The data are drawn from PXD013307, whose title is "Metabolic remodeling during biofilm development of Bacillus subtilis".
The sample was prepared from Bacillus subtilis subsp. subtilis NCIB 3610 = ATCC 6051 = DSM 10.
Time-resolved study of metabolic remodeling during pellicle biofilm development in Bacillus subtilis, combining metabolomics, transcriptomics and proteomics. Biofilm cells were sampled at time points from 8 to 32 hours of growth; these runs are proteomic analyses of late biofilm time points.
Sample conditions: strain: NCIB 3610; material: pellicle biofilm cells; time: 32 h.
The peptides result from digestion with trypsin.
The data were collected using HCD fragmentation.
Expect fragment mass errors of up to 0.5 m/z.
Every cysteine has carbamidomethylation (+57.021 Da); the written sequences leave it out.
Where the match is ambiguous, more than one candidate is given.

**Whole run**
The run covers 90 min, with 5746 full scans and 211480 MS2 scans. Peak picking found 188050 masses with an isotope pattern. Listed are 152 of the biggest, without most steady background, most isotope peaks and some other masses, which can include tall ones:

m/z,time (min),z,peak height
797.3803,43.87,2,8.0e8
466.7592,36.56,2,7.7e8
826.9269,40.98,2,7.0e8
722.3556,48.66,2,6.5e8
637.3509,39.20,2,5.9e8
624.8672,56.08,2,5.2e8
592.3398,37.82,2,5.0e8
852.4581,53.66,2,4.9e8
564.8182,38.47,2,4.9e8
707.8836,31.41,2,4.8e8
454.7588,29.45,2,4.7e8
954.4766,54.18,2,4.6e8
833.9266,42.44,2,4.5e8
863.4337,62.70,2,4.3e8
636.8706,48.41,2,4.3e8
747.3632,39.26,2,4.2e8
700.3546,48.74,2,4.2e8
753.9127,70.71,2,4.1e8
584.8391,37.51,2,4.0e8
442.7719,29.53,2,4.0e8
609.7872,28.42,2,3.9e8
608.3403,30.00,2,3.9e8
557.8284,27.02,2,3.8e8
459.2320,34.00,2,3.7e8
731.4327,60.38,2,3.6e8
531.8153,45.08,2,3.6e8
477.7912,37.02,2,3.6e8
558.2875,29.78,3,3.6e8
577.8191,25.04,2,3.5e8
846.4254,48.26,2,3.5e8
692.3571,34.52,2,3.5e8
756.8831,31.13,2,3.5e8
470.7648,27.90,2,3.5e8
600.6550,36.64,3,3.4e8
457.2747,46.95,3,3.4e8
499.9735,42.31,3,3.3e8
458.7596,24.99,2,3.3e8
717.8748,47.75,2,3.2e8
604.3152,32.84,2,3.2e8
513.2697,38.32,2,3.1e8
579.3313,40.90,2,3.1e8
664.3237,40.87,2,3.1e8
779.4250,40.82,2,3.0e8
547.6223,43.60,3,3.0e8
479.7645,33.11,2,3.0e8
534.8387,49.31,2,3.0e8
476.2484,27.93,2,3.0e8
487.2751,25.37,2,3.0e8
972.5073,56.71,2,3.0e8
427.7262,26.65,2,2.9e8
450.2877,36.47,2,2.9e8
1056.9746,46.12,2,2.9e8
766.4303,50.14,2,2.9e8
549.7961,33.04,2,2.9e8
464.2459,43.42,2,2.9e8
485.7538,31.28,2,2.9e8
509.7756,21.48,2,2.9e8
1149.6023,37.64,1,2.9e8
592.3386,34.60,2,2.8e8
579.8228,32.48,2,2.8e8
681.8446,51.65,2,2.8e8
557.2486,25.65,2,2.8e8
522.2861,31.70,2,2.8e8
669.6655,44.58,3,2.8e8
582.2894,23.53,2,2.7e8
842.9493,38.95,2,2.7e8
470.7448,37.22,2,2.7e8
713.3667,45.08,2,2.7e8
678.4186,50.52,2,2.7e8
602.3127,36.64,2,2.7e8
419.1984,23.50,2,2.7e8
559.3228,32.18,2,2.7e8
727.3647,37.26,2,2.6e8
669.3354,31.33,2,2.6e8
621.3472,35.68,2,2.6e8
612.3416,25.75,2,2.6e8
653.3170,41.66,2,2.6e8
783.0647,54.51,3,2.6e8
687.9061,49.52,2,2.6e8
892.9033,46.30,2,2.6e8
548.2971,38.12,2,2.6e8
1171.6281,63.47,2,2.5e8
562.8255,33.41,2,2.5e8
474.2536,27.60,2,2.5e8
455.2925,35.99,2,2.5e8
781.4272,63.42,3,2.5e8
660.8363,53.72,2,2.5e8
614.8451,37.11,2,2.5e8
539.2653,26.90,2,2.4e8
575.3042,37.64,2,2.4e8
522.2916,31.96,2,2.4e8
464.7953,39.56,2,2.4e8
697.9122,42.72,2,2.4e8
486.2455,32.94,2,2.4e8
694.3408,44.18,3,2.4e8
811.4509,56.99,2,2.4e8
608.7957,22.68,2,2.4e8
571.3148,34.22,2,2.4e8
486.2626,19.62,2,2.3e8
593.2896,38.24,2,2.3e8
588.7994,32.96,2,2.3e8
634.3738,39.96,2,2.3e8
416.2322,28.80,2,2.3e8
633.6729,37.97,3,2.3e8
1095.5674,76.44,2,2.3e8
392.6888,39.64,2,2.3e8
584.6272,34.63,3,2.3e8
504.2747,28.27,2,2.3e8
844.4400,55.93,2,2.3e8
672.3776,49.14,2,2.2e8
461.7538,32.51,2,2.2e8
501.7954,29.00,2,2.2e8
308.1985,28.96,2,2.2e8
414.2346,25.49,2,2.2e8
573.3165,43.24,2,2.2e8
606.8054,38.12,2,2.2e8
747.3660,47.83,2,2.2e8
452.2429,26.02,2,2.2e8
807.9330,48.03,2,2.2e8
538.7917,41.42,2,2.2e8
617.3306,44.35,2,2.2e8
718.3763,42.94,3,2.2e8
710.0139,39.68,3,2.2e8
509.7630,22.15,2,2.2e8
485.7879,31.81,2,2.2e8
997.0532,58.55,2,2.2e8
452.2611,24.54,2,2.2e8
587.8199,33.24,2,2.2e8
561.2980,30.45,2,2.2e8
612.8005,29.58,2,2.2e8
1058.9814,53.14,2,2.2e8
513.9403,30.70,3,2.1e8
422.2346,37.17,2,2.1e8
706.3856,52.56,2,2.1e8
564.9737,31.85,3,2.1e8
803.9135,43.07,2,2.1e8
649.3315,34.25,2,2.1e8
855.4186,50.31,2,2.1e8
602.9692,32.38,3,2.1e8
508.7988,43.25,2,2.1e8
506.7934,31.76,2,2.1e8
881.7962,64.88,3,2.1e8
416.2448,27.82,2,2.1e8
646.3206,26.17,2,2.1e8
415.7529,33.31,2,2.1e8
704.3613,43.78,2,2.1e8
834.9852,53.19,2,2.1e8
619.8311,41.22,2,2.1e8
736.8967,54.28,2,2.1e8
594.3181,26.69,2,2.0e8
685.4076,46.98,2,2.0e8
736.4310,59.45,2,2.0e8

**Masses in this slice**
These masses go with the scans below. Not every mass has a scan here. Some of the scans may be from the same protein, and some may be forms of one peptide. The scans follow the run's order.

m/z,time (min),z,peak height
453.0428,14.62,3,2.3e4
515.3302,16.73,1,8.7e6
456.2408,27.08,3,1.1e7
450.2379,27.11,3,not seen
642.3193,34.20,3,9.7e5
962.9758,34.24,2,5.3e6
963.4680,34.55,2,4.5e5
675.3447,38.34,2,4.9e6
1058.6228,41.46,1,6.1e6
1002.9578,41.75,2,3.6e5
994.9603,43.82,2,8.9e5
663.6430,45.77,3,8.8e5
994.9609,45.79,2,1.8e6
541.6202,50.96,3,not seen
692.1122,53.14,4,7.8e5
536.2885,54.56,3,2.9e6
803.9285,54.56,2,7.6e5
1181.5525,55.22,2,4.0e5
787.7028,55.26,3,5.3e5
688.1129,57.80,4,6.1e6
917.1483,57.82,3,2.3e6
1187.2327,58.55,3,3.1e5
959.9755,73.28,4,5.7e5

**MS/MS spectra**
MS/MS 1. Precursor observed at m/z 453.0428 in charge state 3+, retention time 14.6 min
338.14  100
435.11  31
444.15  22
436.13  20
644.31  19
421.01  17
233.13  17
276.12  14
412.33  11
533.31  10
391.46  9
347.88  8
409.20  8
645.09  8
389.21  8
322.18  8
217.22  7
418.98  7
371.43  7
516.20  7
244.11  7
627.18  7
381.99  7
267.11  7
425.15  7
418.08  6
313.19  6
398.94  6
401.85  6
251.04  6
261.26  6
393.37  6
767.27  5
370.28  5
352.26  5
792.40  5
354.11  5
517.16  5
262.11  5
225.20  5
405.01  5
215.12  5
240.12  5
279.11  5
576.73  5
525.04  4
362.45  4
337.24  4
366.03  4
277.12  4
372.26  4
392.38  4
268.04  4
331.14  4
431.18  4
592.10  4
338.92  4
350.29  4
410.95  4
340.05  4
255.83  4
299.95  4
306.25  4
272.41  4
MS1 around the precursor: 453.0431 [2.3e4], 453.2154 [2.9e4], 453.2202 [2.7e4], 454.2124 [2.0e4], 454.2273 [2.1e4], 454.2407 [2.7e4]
Suggested sequence: no peptide assigned

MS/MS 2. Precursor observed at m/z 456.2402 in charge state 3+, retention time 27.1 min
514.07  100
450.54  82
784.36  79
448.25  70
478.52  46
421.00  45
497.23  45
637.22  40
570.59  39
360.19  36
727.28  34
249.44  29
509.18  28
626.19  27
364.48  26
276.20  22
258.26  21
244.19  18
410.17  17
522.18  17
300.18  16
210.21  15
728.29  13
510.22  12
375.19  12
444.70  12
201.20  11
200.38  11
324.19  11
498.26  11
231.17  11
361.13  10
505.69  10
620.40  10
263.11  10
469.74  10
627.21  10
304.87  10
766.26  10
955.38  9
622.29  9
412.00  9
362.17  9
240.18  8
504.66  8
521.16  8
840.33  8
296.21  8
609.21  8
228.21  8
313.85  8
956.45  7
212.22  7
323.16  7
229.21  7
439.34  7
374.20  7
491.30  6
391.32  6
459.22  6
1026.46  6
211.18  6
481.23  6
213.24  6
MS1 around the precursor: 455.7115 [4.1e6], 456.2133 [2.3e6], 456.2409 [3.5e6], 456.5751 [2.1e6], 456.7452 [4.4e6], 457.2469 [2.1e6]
Suggested sequence: QVIADLTEHGQR (99%)
Fragment assignments: y3 360.19; y4 497.23; y5 626.19; y5^2 313.85; y6 727.28; y6^2 364.48; y7 840.33; y7^2 421.00; y8 955.38; y8^2 478.52; y9 1026.46; y9^2 514.07; y10^2 570.59; b2 228.21; y5-17 609.21; b3-18 323.16; b3-17 324.19; b5-18 509.18; b6-18 622.29; b9^2 or y9-18^2 504.66; precursor-18^3 450.54; y3 iso1 361.13; y4 iso1 498.26; y5 iso1 627.21; y6 iso1 728.29

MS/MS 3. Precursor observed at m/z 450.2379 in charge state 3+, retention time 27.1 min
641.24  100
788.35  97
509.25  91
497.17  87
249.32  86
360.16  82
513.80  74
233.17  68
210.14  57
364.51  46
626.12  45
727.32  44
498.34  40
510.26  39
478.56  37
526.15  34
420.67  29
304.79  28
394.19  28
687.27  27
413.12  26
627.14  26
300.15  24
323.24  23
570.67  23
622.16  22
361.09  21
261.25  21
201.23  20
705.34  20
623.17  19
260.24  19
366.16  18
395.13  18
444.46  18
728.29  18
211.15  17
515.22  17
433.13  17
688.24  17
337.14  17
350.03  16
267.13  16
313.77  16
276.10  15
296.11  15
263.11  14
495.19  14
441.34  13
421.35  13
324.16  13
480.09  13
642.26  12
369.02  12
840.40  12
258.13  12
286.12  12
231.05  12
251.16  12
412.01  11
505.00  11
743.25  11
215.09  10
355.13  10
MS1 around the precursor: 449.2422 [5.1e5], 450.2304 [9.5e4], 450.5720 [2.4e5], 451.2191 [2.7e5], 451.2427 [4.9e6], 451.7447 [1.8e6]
Suggested sequence: no reliable match

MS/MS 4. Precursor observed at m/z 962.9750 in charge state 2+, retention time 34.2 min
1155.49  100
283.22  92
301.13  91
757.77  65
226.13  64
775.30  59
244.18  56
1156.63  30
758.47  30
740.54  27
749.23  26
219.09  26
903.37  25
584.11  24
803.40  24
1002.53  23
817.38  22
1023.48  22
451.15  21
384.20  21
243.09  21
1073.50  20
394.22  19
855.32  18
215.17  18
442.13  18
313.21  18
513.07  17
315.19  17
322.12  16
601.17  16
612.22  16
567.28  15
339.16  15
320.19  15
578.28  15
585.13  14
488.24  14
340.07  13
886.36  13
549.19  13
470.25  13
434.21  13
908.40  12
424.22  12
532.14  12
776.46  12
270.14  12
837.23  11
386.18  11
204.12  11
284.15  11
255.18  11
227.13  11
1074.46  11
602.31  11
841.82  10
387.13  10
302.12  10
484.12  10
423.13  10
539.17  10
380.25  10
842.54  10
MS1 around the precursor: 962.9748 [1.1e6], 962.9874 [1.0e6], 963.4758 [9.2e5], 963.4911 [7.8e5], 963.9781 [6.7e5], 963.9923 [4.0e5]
Suggested sequence: FATPANPAPQLSENGEPGK (99%)
Fragment assignments: y2 204.12; y3 301.13; y6 601.17; y8 817.38; y11 1155.49; y11^2 578.28; y16^2 803.40; b2 219.09; b3 320.19; b5 488.24; y3-18 283.22; b5-18 or y5-17 470.25; b6-18 or y6-17 584.11; y11 iso1 1156.63

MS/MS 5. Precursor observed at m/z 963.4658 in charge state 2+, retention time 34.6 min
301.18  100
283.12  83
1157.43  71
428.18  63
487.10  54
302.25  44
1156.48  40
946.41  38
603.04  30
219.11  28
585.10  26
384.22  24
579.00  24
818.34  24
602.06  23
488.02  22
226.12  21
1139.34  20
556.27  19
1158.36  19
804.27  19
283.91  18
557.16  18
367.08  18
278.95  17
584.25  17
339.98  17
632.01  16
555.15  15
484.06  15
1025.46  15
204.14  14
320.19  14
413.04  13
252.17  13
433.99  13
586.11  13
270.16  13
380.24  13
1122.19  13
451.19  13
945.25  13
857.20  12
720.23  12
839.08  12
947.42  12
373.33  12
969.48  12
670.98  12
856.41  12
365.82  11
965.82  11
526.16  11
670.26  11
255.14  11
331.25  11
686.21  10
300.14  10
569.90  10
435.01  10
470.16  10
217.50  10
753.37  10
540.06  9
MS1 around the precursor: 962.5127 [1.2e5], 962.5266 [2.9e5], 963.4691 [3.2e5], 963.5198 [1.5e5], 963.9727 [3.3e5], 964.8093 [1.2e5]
Relative to scan 4, the neutral mass is about 0.98 Da heavier. The peaks in common include scan 4's b2, b3, y2 and y3.
Suggested sequence: FATPANPAPQLSEN[Deamidated]GEPGK (95%)
Fragment assignments: y2 204.14; y3 301.18; y5 487.10; y8 818.34; y11 1156.48; b2 219.11; b3 320.19; y3-18 283.12; y4-17 413.04; b8-17 753.37; b5-18 or y5-17 470.16; b6-18 or y6-18 584.25; b6-17 or y6-17 585.10; y6 or b6 602.06

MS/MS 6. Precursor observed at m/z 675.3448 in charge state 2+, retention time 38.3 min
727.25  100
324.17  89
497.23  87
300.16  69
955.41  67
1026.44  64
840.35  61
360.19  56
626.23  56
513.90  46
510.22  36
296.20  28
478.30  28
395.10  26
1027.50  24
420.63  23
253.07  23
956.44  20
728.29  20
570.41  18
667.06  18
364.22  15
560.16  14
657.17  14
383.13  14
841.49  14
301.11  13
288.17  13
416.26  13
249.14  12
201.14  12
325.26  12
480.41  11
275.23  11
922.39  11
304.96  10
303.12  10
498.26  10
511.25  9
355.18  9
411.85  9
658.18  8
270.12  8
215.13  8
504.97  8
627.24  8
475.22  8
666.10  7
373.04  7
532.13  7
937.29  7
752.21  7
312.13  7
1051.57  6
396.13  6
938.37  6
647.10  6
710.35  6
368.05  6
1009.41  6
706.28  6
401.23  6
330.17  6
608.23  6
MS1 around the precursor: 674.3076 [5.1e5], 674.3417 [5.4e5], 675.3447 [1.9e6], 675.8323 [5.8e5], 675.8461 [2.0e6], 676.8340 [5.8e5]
Against scan 2, the neutral mass is about 17.02 Da lighter. Shared peaks include that scan's y6^2, y7, y7^2, y8, y8^2, y9, y9^2 and y10^2.
Suggested sequence: [Gln->pyro-Glu]-QVIADLTEHGQR (99%)
Fragment assignments: y2 303.12; y3 360.19; y4 497.23; y5 626.23; y6 727.25; y6^2 364.22; y7 840.35; y7^2 420.63; y8 955.41; y8^2 478.30; y9 1026.44; y9^2 513.90; y10^2 570.41; b3 324.17; b4 395.10; b5 510.22; y5-18 608.23; y6-17 710.35; y9-17 1009.41; b7-18 706.28; a3 296.20; b4 iso1 396.13; y4 iso1 498.26; b5 iso1 511.25; y5 iso1 627.24; y6 iso1 728.29; y7 iso1 841.49; y8 iso1 956.44; y9 iso1 1027.50

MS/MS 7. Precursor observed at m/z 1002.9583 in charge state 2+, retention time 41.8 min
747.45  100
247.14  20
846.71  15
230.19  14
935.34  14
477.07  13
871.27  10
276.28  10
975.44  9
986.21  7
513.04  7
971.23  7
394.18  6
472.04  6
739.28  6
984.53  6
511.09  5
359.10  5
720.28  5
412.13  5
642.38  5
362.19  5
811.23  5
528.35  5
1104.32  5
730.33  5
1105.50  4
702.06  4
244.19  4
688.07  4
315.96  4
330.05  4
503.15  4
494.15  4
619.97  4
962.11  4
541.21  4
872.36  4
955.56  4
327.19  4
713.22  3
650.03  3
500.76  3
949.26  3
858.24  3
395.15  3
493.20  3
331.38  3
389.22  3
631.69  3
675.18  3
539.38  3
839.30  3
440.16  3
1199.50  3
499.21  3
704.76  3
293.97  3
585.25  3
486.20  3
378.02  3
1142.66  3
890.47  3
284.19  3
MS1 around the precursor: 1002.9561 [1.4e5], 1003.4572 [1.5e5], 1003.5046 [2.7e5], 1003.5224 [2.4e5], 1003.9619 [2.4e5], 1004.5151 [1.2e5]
Suggested sequence: VM[Oxidation]YTM[Oxidation]ENEEVPFNITR (99%)
Fragment assignments: y2 276.28; y3 389.22; y6 747.45; y7 846.71; y8 975.44; b2 247.14; y4-17 486.20; y6-17 730.33; y14-18^2 871.27; b2-17 230.19; b4-18 493.20

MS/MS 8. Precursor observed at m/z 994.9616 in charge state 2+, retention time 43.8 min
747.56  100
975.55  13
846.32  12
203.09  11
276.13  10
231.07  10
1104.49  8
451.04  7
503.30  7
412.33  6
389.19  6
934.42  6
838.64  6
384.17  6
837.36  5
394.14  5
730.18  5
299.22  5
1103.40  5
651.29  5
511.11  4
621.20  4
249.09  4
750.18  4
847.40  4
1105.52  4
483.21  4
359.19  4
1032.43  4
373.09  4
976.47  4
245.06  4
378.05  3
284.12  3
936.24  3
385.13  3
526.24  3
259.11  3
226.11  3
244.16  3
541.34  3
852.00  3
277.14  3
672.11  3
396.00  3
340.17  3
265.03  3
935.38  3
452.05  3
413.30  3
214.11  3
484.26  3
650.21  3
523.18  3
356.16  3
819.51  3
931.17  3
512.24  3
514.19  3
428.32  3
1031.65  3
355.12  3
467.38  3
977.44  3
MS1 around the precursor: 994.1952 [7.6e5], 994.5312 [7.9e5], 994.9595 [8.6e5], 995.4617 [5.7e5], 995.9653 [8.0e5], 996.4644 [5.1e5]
Relative to scan 7, the neutral mass is about 15.99 Da lighter. Recurring here: that scan's y2, y3, y6, y7 and y8. Shifted by that mass: scan 7's b2 to 231.07.
Suggested sequence: VMYTM[Oxidation]ENEEVPFNITR (98%)
Fragment assignments: y2 276.13; y3 389.19; y4 503.30; y6 747.56; y7 846.32; y8 975.55; y9 1104.49; b2 231.07; b3 394.14; y2-17 259.11; a2 203.09; y7 iso1 847.40; y8 iso1 976.47; y9 iso1 1105.52

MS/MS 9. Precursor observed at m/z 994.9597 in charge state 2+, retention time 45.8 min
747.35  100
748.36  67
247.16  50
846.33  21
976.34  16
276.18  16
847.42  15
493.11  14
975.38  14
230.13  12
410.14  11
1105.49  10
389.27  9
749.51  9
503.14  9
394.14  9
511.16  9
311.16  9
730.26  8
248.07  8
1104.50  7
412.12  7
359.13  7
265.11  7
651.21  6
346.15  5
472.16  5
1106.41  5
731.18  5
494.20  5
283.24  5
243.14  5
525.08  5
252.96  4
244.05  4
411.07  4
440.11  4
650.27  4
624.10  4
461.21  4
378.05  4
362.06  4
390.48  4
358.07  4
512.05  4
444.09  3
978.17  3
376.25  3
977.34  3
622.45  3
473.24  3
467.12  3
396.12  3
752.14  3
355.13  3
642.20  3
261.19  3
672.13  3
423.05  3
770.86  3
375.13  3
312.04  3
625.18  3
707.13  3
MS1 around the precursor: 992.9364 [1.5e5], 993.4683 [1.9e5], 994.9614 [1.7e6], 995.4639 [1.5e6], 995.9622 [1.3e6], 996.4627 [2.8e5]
The same precursor as scan 8, but 2 min later. A modification may sit on another residue here, which would move the fragments between the two sites. The peaks in common include that scan's y2, y3, y4, y6, y7, y8 and y9.
Suggested sequence: VM[Oxidation]YTMENEEVPFNITR (99%)
Fragment assignments: y2 276.18; y3 389.27; y4 503.14; y5 650.27; y6 747.35; y7 846.33; y8 975.38; y9 1104.50; b2 247.16; b3 410.14; b4 511.16; b5 642.20; y6-17 730.26; b4-18 493.11; b5-18 624.10; b3 iso1 411.07; b4-18 iso1 494.20; b4 iso1 512.05; y6-17 iso1 731.18

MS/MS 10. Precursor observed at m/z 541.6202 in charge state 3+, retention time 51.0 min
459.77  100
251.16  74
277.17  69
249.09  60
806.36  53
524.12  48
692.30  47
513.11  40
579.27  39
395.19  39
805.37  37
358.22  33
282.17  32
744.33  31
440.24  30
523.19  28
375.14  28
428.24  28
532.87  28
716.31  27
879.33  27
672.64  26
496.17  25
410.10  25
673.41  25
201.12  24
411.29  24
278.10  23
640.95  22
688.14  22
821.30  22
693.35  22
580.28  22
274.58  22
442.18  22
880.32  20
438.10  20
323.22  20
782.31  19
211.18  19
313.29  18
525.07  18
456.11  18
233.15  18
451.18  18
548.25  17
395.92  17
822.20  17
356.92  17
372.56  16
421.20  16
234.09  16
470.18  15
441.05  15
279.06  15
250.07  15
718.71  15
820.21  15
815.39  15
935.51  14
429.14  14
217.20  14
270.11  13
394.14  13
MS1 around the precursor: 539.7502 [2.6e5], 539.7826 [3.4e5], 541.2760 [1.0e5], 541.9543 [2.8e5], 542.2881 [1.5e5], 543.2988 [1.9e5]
Suggested sequence: DYLRPVPFM[Oxidation]LPMK (98%)
Fragment assignments: y3 375.14; y6 782.31; y7 879.33; y7^2 440.24; b4 548.25; b4^2 274.58; b5^2 323.22; b6 744.33; b6^2 372.56; b7^2 421.20; y4-18 470.18; a2 251.16

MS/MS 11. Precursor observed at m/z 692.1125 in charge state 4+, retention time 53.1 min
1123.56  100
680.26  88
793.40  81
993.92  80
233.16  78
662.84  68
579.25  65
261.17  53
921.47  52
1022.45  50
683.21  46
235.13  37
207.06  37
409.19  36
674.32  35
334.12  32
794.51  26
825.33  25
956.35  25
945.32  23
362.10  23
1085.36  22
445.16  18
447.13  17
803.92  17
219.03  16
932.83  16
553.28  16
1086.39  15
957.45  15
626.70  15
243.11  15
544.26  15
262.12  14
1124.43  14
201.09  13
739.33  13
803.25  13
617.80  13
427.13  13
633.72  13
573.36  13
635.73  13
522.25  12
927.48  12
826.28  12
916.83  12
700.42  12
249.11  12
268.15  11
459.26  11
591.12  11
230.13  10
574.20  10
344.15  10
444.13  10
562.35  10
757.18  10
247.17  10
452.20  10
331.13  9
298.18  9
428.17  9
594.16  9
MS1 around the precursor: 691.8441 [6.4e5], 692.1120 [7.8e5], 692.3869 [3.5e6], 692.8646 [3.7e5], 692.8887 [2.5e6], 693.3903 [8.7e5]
Suggested sequence: SFVM[Oxidation]ADLPGLIEGAHQGVGLGHQFLR (99%)
Fragment assignments: y5 700.42; y8 927.48; y17^2 916.83; y18^2 945.32; y19^2 993.92; y19^3 662.84; b2 235.13; b3 334.12; b13^2 674.32; a2 207.06; y6-18 or y14^2 739.33

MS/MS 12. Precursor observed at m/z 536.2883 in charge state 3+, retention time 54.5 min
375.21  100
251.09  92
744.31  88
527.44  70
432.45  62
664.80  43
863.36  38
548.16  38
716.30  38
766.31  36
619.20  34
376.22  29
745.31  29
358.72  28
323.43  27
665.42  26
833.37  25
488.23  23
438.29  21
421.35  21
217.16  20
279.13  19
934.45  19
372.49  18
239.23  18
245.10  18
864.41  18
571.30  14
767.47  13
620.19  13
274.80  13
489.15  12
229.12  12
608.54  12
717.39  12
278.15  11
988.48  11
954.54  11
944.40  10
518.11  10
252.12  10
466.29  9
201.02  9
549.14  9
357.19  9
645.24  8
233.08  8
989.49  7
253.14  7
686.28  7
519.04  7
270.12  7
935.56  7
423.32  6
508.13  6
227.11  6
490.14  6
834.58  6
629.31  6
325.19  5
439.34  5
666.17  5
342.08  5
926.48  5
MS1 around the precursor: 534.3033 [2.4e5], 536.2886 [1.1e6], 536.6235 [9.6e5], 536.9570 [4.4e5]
Compared with scan 10, this peptide measures about 16.00 Da lighter. Recurring here: that scan's b4, b4^2, b6, b6^2, b7^2 and y3. Shifted by that mass, divided by the ion's charge: scan 10's y6 to 766.31, y7 to 863.36, y7^2 to 432.45.
Suggested sequence: DYLRPVPFMLPMK (99%)
Fragment assignments: y2 278.15; y3 375.21; y4 488.23; y5 619.20; y6 766.31; y7 863.36; y7^2 432.45; y10^2 608.54; y11^2 664.80; b2 279.13; b4 548.16; b4^2 274.80; b5 645.24; b6 744.31; b6^2 372.49; b7^2 421.35; b8 988.48; b11^2 665.42; y3-18 357.19; a2 251.09; y3 iso1 376.22; b4 iso1 549.14; y5 iso1 620.19; b6 iso1 745.31; y6 iso1 767.47; y7 iso1 864.41; b8 iso1 989.49

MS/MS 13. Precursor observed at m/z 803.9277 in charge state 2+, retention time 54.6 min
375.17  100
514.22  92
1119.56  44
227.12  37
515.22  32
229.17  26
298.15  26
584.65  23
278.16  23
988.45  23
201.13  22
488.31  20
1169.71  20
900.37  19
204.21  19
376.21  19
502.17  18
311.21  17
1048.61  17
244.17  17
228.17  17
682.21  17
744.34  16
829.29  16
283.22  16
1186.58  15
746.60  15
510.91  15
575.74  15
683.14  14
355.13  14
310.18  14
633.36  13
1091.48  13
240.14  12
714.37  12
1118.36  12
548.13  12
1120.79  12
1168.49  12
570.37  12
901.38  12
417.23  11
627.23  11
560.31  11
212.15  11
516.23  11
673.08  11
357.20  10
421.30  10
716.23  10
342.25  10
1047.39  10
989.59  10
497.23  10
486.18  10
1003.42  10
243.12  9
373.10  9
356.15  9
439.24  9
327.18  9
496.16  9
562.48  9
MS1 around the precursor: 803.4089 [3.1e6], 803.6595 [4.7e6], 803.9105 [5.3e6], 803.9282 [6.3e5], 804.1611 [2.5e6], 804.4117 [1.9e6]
The same neutral mass as scan 12, at another charge and at about the same time. Shared peaks include scan 12's b4, b6, b8, y2, y3 and y4.
Suggested sequence: DYLRPVPFMLPMK (99%)
Fragment assignments: y2 278.16; y3 375.17; y4 488.31; y12^2 746.60; b4 548.13; b6 744.34; b8 988.45; b9 1119.56; y3-18 357.20; b5-18 627.23; y3 iso1 376.21; b8 iso1 989.59

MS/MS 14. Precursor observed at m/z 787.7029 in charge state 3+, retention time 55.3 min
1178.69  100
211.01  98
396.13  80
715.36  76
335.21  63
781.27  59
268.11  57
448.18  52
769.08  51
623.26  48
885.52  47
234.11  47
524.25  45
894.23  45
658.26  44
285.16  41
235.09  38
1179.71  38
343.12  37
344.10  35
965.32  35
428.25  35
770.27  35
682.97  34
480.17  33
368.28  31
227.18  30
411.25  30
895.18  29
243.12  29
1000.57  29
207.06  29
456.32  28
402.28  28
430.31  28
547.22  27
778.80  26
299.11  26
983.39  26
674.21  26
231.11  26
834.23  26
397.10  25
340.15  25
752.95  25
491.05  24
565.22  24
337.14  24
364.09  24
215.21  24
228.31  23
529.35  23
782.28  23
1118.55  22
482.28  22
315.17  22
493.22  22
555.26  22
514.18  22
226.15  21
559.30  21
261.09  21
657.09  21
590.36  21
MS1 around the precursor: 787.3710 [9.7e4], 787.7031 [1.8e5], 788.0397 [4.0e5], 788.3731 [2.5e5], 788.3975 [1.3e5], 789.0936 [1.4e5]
Suggested sequence: DPYDDYLTINQELSEYNLR (90%)
Fragment assignments: y3 402.28; y4 565.22; y6 781.27; y7 894.23; b4 491.05; b6 769.08; b8 983.39; b14^2 834.23; y4-18 547.22; y6 iso1 782.28; y7 iso1 895.18

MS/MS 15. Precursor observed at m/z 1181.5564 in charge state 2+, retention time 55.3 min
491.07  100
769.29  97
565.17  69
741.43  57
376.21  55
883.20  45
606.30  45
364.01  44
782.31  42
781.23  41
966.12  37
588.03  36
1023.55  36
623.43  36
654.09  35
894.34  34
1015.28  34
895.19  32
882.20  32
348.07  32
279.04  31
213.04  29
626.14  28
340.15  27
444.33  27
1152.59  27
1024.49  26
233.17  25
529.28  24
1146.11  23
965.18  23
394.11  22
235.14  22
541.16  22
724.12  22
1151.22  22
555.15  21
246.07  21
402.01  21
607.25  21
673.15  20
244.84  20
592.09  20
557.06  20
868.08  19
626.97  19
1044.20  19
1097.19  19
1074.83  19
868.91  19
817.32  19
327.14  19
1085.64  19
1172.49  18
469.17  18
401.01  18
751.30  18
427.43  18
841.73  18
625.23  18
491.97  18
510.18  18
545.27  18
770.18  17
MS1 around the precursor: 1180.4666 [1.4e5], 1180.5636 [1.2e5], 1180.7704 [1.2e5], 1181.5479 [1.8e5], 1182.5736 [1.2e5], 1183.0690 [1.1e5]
Suggested sequence: DPYDDYLTINQELSEYNLR selected as M+1 (98%)
Fragment assignments: y3 402.01; y4 565.17; y6 781.23; y7 894.34; y8 1023.55; b2 213.04; b3 376.21; b4 491.07; b5 606.30; b6 769.29; b7 882.20; b5-18 588.03; b6-18 751.30; b8-18 965.18; a3 348.07; b4 iso1 491.97; b5 iso1 607.25; b6 iso1 770.18; y8 iso1 1024.49

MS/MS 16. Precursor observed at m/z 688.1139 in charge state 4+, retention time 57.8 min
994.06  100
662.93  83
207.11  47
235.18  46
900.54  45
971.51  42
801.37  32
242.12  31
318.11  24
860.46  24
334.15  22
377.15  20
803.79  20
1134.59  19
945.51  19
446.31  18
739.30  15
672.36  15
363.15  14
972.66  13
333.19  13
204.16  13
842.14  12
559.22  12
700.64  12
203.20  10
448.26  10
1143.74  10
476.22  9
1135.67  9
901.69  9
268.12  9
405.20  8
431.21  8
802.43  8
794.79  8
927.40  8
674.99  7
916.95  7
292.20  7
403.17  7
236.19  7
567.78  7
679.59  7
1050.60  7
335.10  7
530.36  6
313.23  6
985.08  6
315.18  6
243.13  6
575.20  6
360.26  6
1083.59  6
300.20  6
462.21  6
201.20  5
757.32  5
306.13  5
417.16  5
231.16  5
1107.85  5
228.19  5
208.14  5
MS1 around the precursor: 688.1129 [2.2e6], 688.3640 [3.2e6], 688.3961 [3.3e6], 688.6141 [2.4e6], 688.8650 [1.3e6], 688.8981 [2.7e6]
Relative to scan 11, this peptide measures about 15.99 Da lighter. Recurring here: that scan's b2, b3, y8, y18^2 and y19^3.
Suggested sequence: SFVMADLPGLIEGAHQGVGLGHQFLR (99%)
Fragment assignments: y6 757.32; y8 927.40; y10 1083.59; y12^2 674.99; y15^2 803.79; y18^2 945.51; y19^3 662.93; y21^2 1107.85; b2 235.18; b3 334.15; b9-18 900.54; a2 207.11; y5 or y20^3 700.64; b9-18 iso1 901.69

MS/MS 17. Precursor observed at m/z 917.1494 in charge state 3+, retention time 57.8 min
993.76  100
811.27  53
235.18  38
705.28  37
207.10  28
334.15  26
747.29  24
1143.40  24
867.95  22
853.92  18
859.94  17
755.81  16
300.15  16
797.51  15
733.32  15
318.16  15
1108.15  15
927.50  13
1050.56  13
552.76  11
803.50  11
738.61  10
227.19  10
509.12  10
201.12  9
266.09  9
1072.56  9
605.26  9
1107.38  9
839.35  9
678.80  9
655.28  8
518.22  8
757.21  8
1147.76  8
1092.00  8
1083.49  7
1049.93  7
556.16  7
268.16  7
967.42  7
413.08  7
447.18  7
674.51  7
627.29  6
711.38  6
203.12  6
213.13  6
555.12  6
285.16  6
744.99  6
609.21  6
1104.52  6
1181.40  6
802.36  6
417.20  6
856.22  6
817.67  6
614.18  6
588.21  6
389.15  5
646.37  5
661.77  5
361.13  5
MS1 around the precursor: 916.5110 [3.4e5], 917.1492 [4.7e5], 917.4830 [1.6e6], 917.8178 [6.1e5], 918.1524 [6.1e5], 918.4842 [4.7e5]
Same neutral mass as scan 16, in a different charge state and at about the same time. Shared peaks include that scan's b2, b3, y8, y10, y15^2 and y21^2.
Suggested sequence: SFVMADLPGLIEGAHQGVGLGHQFLR (99%)
Fragment assignments: y8 927.50; y10 1083.49; y15^2 803.50; y16^2 859.94; y19^2 993.76; y20^2 1050.56; y21^2 1107.38; y22^2 1143.40; y24^3 839.35; b2 235.18; b3 334.15; y3-18 417.20; b4-18 447.18; b5-18 518.22; a2 207.10

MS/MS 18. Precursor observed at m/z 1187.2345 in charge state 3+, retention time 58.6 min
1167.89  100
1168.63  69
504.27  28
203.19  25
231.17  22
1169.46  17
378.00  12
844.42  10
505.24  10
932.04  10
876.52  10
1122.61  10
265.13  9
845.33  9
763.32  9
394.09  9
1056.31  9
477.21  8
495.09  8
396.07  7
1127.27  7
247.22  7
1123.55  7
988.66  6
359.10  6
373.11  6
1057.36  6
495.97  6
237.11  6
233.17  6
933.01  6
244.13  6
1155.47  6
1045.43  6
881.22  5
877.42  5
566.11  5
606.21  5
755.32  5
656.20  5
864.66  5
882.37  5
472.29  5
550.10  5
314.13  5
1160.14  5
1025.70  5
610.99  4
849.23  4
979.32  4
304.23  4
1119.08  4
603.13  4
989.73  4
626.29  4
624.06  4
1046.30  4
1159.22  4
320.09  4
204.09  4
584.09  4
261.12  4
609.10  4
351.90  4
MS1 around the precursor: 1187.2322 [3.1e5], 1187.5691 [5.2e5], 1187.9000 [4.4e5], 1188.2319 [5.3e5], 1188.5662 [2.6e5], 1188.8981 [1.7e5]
Suggested sequence: VMYTMENEEVPFNITRDPDGVFVLSGDSLER (99%)
Fragment assignments: y2 304.23; y4 504.27; y7 763.32; y8 876.52; y10 1122.61; y17^2 932.04; y18^2 988.66; y20^2 1119.08; y21^2 1167.89; y28^3 1056.31; b2 231.17; b3 394.09; b4 495.09; b5 626.29; b6 755.32; b9 1127.27; b4-18 477.21; a2 203.19; y4 iso1 505.24; y8 iso1 877.42; y10 iso1 1123.55

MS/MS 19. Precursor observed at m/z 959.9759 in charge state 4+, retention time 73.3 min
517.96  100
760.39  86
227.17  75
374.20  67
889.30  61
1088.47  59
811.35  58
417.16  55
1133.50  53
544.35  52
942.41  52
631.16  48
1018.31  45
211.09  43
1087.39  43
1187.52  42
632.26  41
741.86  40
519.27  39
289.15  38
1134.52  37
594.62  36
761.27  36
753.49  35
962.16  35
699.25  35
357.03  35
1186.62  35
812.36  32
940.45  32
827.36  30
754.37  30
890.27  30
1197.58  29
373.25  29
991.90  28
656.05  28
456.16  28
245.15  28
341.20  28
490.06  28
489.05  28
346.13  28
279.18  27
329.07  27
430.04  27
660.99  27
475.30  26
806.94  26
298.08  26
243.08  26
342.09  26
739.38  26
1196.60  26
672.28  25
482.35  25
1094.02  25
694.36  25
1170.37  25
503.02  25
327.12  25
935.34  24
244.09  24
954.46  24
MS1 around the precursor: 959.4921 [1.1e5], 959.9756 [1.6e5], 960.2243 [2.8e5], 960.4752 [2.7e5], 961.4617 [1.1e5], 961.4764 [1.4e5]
Suggested sequence: EGLRELLFEVANQLENTPEFPLYDEEELTQNR selected as M+1 (95%)
Fragment assignments: y2 289.15; y3 417.16; y4 517.96; y5 631.16; y6 760.39; y7 889.30; y8 1018.31; y9 1133.50; y13^2 827.36; b4 456.16; b7 811.35; b9 1087.39; b9^2 544.35; b10 1186.62; b14^2 806.94; y15^2 or b8-18 940.45; y6 iso1 761.27; b7 iso1 812.36; y7 iso1 890.27; y9 iso1 1134.52

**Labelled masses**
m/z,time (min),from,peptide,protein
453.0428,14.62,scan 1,unassigned,-
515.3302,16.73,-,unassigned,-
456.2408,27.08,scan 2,QVIADLTEHGQR,obg
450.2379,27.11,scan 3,unassigned,-
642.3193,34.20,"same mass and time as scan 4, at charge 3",FATPANPAPQLSENGEPGK,obg
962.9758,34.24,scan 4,FATPANPAPQLSENGEPGK,obg
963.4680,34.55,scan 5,FATPANPAPQLSEN[Deamidated]GEPGK,obg
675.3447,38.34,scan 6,[Gln->pyro-Glu]-QVIADLTEHGQR,obg
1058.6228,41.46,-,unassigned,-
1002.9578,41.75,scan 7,VM[Oxidation]YTM[Oxidation]ENEEVPFNITR,obg
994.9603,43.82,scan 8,VMYTM[Oxidation]ENEEVPFNITR,obg
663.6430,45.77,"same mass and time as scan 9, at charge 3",VM[Oxidation]YTMENEEVPFNITR,obg
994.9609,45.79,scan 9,VM[Oxidation]YTMENEEVPFNITR,obg
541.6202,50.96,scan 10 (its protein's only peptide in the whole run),DYLRPVPFM[Oxidation]LPMK,atpB (rests on one peptide)
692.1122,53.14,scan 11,SFVM[Oxidation]ADLPGLIEGAHQGVGLGHQFLR,obg
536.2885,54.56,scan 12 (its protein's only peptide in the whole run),DYLRPVPFMLPMK,atpB (rests on one peptide)
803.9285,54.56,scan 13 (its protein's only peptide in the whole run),DYLRPVPFMLPMK,atpB (rests on one peptide)
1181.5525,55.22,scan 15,DPYDDYLTINQELSEYNLR selected as M+1,obg
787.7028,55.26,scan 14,DPYDDYLTINQELSEYNLR,obg
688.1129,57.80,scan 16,SFVMADLPGLIEGAHQGVGLGHQFLR,obg
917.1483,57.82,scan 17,SFVMADLPGLIEGAHQGVGLGHQFLR,obg
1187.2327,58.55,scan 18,VMYTMENEEVPFNITRDPDGVFVLSGDSLER,obg
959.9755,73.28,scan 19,EGLRELLFEVANQLENTPEFPLYDEEELTQNR selected as M+1,obg

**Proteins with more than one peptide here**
- Scans 2, 4, 5, 6, 7, 8, 9, 11, 14, 15, 16, 17, 18 and 19: 7 peptides of GTPase Obg (obg, P20964). These scans cover residues 102-113, 129-147, 207-232, 253-271 and 315-377 of its 428 residues.